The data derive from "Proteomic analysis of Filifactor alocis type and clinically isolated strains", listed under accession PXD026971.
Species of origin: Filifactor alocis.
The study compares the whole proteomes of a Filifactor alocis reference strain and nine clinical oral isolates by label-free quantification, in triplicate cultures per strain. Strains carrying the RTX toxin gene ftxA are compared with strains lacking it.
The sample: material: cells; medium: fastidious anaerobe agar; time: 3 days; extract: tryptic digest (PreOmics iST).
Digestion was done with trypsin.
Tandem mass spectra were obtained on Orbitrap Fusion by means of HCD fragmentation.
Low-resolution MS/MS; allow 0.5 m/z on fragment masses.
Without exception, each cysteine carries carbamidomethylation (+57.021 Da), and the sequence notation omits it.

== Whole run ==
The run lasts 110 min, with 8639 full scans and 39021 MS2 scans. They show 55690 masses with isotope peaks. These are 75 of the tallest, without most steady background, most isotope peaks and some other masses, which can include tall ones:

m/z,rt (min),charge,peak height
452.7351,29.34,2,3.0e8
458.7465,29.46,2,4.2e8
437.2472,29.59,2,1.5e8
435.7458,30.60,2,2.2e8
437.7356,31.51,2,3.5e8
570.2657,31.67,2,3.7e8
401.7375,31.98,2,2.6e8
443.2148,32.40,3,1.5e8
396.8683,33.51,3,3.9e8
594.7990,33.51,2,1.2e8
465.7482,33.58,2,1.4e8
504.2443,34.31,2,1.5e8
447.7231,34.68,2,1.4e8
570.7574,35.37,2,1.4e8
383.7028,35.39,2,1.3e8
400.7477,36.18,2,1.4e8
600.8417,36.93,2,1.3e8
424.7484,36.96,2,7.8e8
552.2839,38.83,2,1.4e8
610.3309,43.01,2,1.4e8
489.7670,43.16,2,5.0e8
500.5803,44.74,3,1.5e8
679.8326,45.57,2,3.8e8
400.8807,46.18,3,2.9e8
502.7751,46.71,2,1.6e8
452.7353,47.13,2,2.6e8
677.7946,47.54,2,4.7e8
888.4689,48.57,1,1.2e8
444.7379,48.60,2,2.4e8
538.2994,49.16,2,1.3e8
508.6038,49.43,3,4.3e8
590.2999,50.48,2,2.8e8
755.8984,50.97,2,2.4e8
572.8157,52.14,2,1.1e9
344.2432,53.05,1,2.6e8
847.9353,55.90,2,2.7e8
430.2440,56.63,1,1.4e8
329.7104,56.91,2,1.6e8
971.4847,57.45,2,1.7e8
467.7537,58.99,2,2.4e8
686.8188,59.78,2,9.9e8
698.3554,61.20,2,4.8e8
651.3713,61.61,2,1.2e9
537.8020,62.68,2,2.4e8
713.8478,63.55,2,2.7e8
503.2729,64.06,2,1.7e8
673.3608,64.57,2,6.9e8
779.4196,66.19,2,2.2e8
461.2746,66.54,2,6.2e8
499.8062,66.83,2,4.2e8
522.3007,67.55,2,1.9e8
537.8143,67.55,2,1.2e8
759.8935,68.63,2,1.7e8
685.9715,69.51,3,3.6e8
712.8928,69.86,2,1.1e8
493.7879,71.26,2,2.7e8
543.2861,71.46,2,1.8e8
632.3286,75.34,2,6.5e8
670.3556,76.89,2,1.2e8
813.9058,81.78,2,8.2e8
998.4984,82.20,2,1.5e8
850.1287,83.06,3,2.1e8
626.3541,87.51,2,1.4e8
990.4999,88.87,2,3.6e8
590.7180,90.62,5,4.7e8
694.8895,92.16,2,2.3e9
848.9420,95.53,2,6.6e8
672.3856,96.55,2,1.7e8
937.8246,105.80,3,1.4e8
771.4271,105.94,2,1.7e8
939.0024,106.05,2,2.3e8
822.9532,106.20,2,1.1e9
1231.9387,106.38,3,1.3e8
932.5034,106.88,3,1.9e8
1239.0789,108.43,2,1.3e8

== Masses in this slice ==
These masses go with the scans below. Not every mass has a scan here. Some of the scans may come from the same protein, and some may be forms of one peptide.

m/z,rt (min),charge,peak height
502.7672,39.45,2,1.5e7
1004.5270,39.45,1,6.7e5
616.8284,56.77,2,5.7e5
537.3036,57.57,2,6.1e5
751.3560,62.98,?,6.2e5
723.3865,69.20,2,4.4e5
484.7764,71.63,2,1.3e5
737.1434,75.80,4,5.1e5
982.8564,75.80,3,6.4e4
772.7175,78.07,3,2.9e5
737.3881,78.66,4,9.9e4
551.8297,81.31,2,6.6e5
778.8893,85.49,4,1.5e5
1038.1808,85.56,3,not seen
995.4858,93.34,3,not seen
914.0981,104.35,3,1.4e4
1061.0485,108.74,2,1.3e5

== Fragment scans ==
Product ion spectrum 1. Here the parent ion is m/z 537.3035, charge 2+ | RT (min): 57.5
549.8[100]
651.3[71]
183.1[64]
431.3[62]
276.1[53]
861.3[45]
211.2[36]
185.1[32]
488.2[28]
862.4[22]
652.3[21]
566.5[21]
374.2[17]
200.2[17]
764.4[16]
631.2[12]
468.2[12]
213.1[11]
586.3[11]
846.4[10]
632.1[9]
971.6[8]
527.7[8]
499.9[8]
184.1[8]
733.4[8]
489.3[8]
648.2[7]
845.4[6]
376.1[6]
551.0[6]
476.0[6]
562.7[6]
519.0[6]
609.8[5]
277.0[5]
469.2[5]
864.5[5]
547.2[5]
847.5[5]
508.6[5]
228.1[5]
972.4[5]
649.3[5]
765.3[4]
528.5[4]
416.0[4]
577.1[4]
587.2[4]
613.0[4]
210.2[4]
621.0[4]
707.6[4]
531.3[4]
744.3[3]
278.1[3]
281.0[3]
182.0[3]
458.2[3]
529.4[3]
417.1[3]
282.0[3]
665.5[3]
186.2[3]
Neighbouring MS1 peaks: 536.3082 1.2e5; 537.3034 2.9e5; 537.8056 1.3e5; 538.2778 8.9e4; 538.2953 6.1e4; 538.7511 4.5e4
Explained peaks: 276.1 is y2 | 488.2 is y4 | 651.3 is y5 | 764.4 is y6 | 861.3 is y7 | 431.3 is y7²⁺ | 213.1 is b2 | 586.3 is b5 | 185.1 is a2 | 489.3 is y4+i | 587.2 is b5+i | 652.3 is y5+i | 765.3 is y6+i | 862.4 is y7+i
Peptide matches:
* LVPIYPDTR (confidence 98%)
Protein: Transcription termination factor Rho (rho, D6GTU2)

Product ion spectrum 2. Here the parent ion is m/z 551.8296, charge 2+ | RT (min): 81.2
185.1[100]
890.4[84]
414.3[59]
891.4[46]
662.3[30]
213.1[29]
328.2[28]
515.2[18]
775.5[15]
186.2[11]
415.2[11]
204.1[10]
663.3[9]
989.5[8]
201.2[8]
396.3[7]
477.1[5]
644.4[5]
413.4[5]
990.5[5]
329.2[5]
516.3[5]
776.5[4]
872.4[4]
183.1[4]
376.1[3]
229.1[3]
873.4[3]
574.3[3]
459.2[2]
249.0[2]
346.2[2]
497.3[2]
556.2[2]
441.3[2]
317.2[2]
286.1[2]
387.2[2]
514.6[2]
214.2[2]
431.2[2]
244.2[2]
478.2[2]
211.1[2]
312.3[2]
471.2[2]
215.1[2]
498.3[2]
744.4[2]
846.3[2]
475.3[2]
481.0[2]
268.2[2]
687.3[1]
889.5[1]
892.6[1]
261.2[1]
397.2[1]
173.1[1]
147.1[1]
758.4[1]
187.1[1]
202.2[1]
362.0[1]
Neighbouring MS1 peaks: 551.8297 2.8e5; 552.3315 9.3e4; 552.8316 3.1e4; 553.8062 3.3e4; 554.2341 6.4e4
Explained peaks: 147.1 is y1 | 204.1 is y2 | 317.2 is y3 | 414.3 is y4 | 515.2 is y5 | 662.3 is y6 | 775.5 is y7 | 890.4 is y8 | 989.5 is y9 | 213.1 is b2 | 328.2 is b3 | 441.3 is b4 | 497.3 is y5-H2O | 644.4 is y6-H2O | 872.4 is y8-H2O | 185.1 is a2 | 413.4 is a4 | 415.2 is y4+i | 516.3 is y5+i | 663.3 is y6+i | 776.5 is y7+i | 891.4 is y8+i | 990.5 is y9+i
Peptide matches:
* LVDIFTPIGK (confidence 99%)
Protein: Transcription termination factor Rho (rho, D6GTU2)

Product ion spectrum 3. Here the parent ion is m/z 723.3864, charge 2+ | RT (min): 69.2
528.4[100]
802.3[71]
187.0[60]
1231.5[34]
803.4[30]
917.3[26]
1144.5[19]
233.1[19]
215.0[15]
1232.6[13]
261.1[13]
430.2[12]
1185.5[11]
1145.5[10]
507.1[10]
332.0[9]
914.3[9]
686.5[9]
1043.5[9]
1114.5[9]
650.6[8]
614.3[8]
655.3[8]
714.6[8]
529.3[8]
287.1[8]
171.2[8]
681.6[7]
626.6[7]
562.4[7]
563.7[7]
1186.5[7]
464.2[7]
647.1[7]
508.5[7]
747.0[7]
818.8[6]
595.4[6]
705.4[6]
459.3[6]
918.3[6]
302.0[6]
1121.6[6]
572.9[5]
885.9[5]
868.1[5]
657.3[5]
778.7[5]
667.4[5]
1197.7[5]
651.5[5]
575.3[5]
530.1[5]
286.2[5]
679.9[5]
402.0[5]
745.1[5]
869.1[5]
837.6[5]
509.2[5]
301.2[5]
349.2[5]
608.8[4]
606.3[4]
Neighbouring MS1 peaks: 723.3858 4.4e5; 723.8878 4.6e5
Explained peaks: 301.2 is y3 | 464.2 is y4 | 705.4 is y7 | 802.3 is y8 | 917.3 is y9 | 1144.5 is y12 | 572.9 is y12²⁺ | 1231.5 is y13 | 215.0 is b2 | 302.0 is b3 | 1145.5 is b12 | 1185.5 is b13-NH3 | 187.0 is a2 | 714.6 is precursor-H2O²⁺ | 803.4 is y8+i | 918.3 is y9+i | 1186.5 is b13-NH3+i | 1232.6 is y13+i
Peptide matches:
* TLSGGLDPGALYGPK (confidence 99%)
Protein: Transcription termination factor Rho (rho, D6GTU2)

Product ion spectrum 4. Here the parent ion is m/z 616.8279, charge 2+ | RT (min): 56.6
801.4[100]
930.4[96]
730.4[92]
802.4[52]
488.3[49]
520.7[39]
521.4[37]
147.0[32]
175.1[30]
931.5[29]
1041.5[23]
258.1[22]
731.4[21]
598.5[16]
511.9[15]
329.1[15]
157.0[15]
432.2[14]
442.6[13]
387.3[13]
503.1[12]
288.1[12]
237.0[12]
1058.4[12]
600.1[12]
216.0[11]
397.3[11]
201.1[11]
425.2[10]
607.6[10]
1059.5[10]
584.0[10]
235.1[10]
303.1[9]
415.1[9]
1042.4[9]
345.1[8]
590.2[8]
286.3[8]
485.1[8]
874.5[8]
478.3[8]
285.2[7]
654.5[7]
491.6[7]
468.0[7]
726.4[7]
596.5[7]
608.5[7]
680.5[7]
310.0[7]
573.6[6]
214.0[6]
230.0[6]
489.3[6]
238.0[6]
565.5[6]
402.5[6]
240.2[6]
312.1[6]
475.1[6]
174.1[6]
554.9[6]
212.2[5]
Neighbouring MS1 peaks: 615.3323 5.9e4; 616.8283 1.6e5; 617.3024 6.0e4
Explained peaks: 288.1 is y2 | 387.3 is y3 | 488.3 is y4 | 730.4 is y6 | 801.4 is y7 | 930.4 is y8 | 303.1 is b3 | 432.2 is b4 | 503.1 is b5 | 285.2 is b3-H2O | 415.1 is b4-NH3 | 485.1 is b5-H2O | 147.0 is a2 | 475.1 is a5 | 157.0 is b2-H2O or y1-H2O | 175.1 is y1 or b2 | 1041.5 is b10-NH3 or y9-NH3 | 1058.4 is y9 or b10 | 607.6 is precursor-H2O²⁺ | 489.3 is y4+i | 731.4 is y6+i | 802.4 is y7+i | 931.5 is y8+i
Peptide matches:
* SSQEAIETVLR (confidence 99%)
Protein: Transcription termination factor Rho (rho, D6GTU2)

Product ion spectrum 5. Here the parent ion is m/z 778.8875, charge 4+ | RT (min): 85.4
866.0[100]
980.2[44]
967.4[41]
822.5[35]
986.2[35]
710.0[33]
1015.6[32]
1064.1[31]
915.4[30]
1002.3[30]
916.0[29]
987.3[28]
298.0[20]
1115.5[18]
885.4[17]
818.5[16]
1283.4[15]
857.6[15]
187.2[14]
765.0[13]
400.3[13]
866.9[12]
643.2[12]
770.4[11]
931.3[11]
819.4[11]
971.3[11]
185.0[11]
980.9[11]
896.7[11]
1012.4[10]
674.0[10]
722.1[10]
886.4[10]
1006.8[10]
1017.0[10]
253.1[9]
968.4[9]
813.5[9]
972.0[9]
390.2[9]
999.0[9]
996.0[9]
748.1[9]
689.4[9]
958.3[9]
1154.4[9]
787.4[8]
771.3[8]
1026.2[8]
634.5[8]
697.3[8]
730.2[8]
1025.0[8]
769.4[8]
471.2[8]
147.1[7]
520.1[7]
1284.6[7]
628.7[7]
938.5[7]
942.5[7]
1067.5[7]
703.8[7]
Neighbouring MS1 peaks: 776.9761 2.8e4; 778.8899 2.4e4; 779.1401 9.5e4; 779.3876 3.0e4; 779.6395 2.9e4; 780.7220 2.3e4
Explained peaks: 147.1 is y1 | 400.3 is y3 | 689.4 is y6 | 818.5 is y7 | 931.3 is y8 | 1002.3 is y9 | 1115.5 is y10 | 765.0 is y14²⁺ | 822.5 is y15²⁺ | 866.0 is y16²⁺ | 915.4 is y17²⁺ | 980.2 is y18²⁺ | 1015.6 is y19²⁺ | 1064.1 is y20²⁺ | 710.0 is y20³⁺ | 520.1 is b4 | 770.4 is b6 | 885.4 is b7 | 986.2 is b8 | 1154.4 is b10 | 1283.4 is b11 | 813.5 is y15-H2O²⁺ | 886.4 is b7+i | 987.3 is b8+i
Peptide matches:
* KYDLYSDTPAEVSDDLNALALETTSRPK (confidence 99%)
Protein: Sodium/glutamate symporter (gltS, D6GR83)

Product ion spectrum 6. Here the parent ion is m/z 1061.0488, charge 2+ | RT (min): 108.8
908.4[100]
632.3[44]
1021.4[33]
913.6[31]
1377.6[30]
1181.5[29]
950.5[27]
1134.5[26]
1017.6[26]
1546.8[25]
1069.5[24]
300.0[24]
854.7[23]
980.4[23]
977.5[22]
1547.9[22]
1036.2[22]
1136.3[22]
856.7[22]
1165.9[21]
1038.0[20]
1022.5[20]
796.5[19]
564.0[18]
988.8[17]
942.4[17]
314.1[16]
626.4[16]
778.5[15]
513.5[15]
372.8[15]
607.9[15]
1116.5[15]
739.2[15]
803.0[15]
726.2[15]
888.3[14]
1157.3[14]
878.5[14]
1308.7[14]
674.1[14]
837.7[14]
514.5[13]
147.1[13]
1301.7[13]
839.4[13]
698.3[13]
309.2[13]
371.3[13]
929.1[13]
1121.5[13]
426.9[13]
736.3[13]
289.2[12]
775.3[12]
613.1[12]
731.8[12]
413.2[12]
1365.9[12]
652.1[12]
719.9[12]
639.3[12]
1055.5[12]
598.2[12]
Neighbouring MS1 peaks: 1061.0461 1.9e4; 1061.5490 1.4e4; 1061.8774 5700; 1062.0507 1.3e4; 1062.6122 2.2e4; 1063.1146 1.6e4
Explained peaks: 639.3 is y5 | 908.4 is y8 | 1021.4 is y9 | 1134.5 is y10 | 1546.8 is y14 | 632.3 is y11²⁺ or b7 | 1022.5 is y9+i | 1547.9 is y14+i
Peptide matches:
* DSATAEGILEILPDGFGFLR (confidence 65%)
Protein: Transcription termination factor Rho (rho, D6GTU2), if the peptide is right

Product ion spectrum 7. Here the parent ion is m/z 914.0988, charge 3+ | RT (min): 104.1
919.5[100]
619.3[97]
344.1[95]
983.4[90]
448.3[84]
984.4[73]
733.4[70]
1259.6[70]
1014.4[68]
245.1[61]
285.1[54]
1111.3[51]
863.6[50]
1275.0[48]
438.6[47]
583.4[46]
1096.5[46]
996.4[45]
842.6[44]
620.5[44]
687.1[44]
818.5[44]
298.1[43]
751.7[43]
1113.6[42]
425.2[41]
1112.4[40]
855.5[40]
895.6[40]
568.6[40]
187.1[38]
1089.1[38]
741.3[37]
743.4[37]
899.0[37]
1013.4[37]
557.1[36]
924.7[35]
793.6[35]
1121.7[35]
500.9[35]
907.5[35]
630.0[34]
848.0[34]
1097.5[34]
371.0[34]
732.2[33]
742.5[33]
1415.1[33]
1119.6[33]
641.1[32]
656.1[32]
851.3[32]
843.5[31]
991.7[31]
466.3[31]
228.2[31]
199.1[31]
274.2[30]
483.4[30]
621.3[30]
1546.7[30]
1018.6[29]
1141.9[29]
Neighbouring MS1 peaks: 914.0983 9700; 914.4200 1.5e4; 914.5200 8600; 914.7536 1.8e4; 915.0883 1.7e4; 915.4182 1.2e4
Explained peaks: none made
Peptide matches: none found

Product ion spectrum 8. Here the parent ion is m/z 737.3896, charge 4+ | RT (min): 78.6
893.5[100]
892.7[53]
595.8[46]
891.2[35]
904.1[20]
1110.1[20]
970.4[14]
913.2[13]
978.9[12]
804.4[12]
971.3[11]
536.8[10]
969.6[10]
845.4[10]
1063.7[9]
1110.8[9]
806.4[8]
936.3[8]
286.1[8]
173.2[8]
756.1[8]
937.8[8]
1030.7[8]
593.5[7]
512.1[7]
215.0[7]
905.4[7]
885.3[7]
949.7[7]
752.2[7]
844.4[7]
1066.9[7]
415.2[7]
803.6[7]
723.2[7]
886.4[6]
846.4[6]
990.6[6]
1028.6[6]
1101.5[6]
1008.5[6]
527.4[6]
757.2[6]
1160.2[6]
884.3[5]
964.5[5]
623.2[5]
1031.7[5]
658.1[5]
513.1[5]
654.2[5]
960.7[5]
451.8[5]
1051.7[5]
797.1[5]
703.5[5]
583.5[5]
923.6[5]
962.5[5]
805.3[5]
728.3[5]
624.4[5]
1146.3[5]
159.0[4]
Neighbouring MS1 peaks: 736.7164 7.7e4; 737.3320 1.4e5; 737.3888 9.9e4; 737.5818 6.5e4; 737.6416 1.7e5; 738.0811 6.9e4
Explained peaks: 844.4 is y15²⁺ | 892.7 is y16²⁺ | 595.8 is y16³⁺ | 949.7 is y17²⁺ | 1110.1 is y20²⁺ | 215.0 is b2 | 728.3 is b7 | 806.4 is y7-NH3
Peptide matches:
* LTN(+0.98)GIEVSAYIPGEGHNLQEHSVVLIR (confidence 60%)
Protein: Small ribosomal subunit protein uS12 (rpsL, D6GR10), if the peptide is right

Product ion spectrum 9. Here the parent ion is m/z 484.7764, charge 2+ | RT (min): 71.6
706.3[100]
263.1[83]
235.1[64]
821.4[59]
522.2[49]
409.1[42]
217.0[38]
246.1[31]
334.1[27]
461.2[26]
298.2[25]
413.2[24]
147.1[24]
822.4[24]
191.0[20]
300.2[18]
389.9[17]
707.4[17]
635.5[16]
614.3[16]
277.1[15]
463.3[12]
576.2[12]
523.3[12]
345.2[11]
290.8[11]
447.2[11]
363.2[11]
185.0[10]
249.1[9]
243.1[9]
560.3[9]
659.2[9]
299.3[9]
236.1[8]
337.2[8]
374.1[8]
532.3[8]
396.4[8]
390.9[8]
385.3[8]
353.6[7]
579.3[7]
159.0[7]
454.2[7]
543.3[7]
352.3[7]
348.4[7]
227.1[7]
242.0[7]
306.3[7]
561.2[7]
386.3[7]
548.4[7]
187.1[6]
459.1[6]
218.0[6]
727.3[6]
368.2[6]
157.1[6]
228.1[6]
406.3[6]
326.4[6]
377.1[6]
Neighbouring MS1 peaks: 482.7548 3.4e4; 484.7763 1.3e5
Explained peaks: 147.1 is y1 | 246.1 is y2 | 409.1 is y3 | 522.2 is y4 | 706.3 is y6 | 821.4 is y7 | 263.1 is b2 | 334.1 is b3 | 447.2 is b4 | 560.3 is b5 | 235.1 is a2 | 306.3 is a3 | 532.3 is a5 | 523.3 is y4+i | 707.4 is y6+i
Peptide matches:
* FDALLYVK (confidence 99%)
Protein: Transcription termination factor Rho (rho, D6GTU2)

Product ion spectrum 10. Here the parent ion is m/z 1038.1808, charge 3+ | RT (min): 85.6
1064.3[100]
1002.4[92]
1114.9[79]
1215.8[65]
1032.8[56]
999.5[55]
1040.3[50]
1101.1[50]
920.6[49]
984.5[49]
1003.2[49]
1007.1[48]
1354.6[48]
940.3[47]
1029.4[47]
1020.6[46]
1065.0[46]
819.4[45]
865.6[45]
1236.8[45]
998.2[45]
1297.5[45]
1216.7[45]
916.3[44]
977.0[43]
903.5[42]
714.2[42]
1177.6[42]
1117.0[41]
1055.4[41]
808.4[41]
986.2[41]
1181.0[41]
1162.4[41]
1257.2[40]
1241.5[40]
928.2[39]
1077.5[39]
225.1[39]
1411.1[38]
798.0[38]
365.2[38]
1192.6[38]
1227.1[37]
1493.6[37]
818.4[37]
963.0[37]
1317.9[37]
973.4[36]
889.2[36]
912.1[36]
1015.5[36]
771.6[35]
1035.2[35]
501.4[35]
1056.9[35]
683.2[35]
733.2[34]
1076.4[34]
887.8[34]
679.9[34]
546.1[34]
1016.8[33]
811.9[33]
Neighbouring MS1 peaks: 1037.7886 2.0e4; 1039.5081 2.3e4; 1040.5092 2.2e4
The same neutral mass as scan 5, in a different charge state and at about the same time. Shared peaks include scan 5's y7, y9, y19²⁺ and y20²⁺.
Explained peaks: 818.4 is y7 | 1002.4 is y9 | 1015.5 is y19²⁺ | 1064.3 is y20²⁺ | 1114.9 is y21²⁺ | 1215.8 is y23²⁺ | 1297.5 is y24²⁺ | 1411.1 is y26²⁺ | 683.2 is b5 | 999.5 is b18²⁺
Peptide matches:
* KYDLYSDTPAEVSDDLNALALETTSRPK (confidence 90%)
Protein: Sodium/glutamate symporter (gltS, D6GR83)

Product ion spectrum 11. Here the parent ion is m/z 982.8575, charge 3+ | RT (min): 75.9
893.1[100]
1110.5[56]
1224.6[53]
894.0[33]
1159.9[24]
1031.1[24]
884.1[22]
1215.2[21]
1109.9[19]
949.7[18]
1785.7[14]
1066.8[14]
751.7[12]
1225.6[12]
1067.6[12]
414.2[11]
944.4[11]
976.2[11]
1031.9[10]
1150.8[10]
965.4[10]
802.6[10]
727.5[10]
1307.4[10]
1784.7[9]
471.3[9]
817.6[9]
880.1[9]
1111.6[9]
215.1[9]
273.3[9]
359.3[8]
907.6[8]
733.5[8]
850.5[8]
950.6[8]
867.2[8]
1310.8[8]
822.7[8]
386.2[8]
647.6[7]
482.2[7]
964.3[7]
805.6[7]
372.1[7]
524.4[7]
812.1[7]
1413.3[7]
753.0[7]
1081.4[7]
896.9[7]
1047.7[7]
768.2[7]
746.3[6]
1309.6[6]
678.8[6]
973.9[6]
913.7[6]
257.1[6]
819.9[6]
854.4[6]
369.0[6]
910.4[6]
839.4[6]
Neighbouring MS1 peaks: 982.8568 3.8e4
Explained peaks: 1307.4 is y11 | 1784.7 is y16 | 893.1 is y16²⁺ | 949.7 is y17²⁺ | 1031.1 is y18²⁺ | 1066.8 is y19²⁺ | 1110.5 is y20²⁺ | 1159.9 is y21²⁺ | 1224.6 is y22²⁺ | 1309.6 is y24²⁺ | 215.1 is b2 | 386.2 is b4 | 819.9 is b16²⁺ | 369.0 is b4-NH3 | 751.7 is y13²⁺ or b15²⁺ | 884.1 is y16-H2O²⁺ or y16-NH3²⁺ | 1150.8 is y21-H2O²⁺ or y21-NH3²⁺ | 1215.2 is y22-H2O²⁺ or b23-NH3²⁺
Peptide matches:
* LTNGIEVSAYIPGEGHNLQEHSVVLIR selected as M+1 (confidence 90%)
Protein: Small ribosomal subunit protein uS12 (rpsL, D6GR10)

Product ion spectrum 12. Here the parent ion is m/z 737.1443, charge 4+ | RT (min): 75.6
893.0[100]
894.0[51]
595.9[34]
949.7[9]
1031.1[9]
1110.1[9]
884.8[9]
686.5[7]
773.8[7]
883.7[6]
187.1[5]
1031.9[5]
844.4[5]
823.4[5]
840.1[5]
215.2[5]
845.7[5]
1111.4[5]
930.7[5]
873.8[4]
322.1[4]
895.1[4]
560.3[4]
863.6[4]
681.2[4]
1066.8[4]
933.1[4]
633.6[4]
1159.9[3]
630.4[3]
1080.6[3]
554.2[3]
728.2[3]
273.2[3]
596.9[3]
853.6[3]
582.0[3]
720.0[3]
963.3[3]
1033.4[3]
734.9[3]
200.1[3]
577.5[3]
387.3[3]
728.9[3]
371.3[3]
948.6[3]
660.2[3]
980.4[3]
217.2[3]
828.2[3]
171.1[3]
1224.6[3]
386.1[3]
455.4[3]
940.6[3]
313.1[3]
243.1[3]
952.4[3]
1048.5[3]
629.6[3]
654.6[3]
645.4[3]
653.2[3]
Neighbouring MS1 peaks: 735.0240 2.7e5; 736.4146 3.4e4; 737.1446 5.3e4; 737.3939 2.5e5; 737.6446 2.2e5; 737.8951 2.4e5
Explained peaks: 686.5 is y6 | 1080.6 is y9 | 893.0 is y16²⁺ | 595.9 is y16³⁺ | 949.7 is y17²⁺ | 1031.1 is y18²⁺ | 1066.8 is y19²⁺ | 1110.1 is y20²⁺ | 1159.9 is y21²⁺ | 215.2 is b2 | 1048.5 is b10 | 884.8 is y16-NH3²⁺
Peptide matches:
* LTNGIEVSAYIPGEGHNLQEHSVVLIR (confidence 99%)
Protein: Small ribosomal subunit protein uS12 (rpsL, D6GR10)

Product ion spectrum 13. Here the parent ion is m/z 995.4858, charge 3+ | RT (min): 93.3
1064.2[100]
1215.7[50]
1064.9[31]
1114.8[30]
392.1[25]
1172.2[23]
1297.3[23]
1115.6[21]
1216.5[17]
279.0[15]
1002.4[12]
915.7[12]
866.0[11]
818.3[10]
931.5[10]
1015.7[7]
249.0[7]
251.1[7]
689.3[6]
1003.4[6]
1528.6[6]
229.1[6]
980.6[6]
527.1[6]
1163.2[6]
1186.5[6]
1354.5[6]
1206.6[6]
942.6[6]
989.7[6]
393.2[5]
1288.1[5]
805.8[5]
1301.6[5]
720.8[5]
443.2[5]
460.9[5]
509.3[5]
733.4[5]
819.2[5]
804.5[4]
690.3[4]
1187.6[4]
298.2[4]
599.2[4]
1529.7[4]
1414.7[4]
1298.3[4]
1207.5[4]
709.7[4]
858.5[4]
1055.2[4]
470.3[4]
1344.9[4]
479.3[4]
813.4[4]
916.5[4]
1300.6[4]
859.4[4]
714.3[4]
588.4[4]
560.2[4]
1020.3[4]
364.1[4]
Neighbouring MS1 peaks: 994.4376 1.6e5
Compared with scan 10, the neutral mass is about 128.09 Da lighter. Recurring here: scan 10's y7, y9, y19²⁺, y20²⁺, y21²⁺, y23²⁺ and y24²⁺.
Explained peaks: 588.4 is y5 | 689.3 is y6 | 818.3 is y7 | 931.5 is y8 | 1002.4 is y9 | 1115.6 is y10 | 1186.5 is y11 | 1300.6 is y12 | 1528.6 is y14 | 866.0 is y16²⁺ | 915.7 is y17²⁺ | 1015.7 is y19²⁺ | 1064.2 is y20²⁺ | 1114.8 is y21²⁺ | 1172.2 is y22²⁺ | 1215.7 is y23²⁺ | 1297.3 is y24²⁺ | 279.0 is b2 | 392.1 is b3 | 470.3 is y4-NH3 | 251.1 is a2 | 364.1 is a3 | 393.2 is b3+i | 819.2 is y7+i | 1003.4 is y9+i | 1187.6 is y11+i | 1529.7 is y14+i
Peptide matches:
* YDLYSDTPAEVSDDLNALALETTSRPK (confidence 99%)
Protein: Sodium/glutamate symporter (gltS, D6GR83)

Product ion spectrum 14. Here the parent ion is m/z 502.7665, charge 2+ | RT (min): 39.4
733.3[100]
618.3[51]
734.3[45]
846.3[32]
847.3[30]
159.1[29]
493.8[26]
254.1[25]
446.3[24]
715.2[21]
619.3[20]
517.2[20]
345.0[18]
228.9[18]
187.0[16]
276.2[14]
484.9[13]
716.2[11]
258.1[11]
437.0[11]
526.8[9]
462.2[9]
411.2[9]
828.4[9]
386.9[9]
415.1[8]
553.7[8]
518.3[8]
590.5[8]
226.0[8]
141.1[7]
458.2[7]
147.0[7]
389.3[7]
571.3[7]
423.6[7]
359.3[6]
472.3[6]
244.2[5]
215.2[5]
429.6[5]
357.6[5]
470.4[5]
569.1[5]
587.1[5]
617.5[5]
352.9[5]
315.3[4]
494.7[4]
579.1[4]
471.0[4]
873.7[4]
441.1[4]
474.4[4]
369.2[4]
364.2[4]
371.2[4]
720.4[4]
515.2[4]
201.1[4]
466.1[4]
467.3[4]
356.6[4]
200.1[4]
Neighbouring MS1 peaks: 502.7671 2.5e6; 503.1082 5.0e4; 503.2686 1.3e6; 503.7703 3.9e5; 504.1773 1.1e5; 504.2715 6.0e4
Explained peaks: 147.0 is y1 | 276.2 is y2 | 389.3 is y3 | 446.3 is y4 | 517.2 is y5 | 618.3 is y6 | 733.3 is y7 | 846.3 is y8 | 159.1 is b2 | 386.9 is b4 | 258.1 is y2-H2O | 371.2 is y3-H2O | 828.4 is y8-H2O | 141.1 is b2-H2O | 254.1 is b3-H2O | 369.2 is b4-H2O | 244.2 is a3 | 493.8 is precursor-H2O²⁺ | 518.3 is y5+i | 619.3 is y6+i | 734.3 is y7+i
Peptide matches:
* GTLDTAGIEK (confidence 99%)
Protein: Small ribosomal subunit protein uS12 (rpsL, D6GR10)

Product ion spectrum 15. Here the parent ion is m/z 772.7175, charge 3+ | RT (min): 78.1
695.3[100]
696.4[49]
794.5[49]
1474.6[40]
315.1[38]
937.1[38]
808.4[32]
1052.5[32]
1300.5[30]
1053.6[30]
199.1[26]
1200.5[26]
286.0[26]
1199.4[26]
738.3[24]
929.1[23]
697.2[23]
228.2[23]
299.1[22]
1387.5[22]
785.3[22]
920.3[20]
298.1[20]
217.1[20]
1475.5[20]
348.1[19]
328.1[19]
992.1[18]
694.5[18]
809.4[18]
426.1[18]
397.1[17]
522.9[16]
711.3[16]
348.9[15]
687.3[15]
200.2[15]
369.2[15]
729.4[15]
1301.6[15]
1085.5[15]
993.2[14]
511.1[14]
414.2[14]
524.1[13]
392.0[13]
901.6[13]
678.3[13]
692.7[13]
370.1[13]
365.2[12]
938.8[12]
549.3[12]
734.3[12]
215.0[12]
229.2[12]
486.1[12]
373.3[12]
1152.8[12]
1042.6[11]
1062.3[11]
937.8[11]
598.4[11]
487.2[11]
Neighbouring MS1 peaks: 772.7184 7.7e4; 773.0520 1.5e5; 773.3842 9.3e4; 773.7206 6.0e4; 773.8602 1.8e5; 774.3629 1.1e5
Explained peaks: 397.1 is y3 | 511.1 is y4 | 598.4 is y5 | 695.3 is y6 | 348.1 is y6²⁺ | 808.4 is y7 | 1052.5 is y9 | 1199.4 is y10 | 1300.5 is y11 | 1387.5 is y12 | 694.5 is y12²⁺ | 1474.6 is y13 | 738.3 is y13²⁺ | 794.5 is y14²⁺ | 901.6 is y16²⁺ | 937.1 is y17²⁺ | 217.1 is b2 | 678.3 is y6-NH3 | 920.3 is y8-NH3 | 298.1 is b3-H2O | 426.1 is b4-H2O | 711.3 is b7-H2O | 199.1 is y3²⁺ or b2-H2O | 696.4 is y6+i | 809.4 is y7+i | 1301.6 is y11+i | 1475.5 is y13+i
Peptide matches:
* ESVQADVISSTFDELPSNHIK (confidence 99%)
Protein: Transcription termination factor Rho (rho, D6GTU2)

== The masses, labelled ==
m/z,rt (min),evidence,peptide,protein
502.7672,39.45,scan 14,GTLDTAGIEK,rpsL
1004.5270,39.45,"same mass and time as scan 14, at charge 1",GTLDTAGIEK,rpsL
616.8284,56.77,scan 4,SSQEAIETVLR,rho
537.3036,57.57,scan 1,LVPIYPDTR,rho
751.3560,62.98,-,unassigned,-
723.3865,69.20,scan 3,TLSGGLDPGALYGPK,rho
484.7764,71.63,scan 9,FDALLYVK,rho
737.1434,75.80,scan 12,LTNGIEVSAYIPGEGHNLQEHSVVLIR,rpsL
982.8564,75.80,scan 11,LTNGIEVSAYIPGEGHNLQEHSVVLIR selected as M+1,rpsL
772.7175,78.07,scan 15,ESVQADVISSTFDELPSNHIK,rho
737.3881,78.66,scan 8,LTN(+0.98)GIEVSAYIPGEGHNLQEHSVVLIR (uncertain),"rpsL, if the peptide is right"
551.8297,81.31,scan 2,LVDIFTPIGK,rho
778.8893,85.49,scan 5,KYDLYSDTPAEVSDDLNALALETTSRPK,gltS
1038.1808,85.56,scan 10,KYDLYSDTPAEVSDDLNALALETTSRPK,gltS
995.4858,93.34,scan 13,YDLYSDTPAEVSDDLNALALETTSRPK,gltS
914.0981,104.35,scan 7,unassigned,-
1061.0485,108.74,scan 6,DSATAEGILEILPDGFGFLR (uncertain),"rho, if the peptide is right"

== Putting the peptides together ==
- Scans 1, 2, 3, 4, 9 and 15: 6 peptides of Transcription termination factor Rho (rho, D6GTU2). These scans cover residues 162-169, 188-196, 210-219, 270-290, 333-347 and 440-450 of its 471 residues. Scan 6 may belong here too.
- Scans 5, 10 and 13: 2 peptides of Sodium/glutamate symporter (gltS, D6GR83). These scans cover residues 186-213 of its 406 residues.
- Scans 11, 12 and 14: 2 peptides of Small ribosomal subunit protein uS12 (rpsL, D6GR10). These scans cover residues 70-96 and 113-122 of its 139 residues. Scan 8 may belong here too.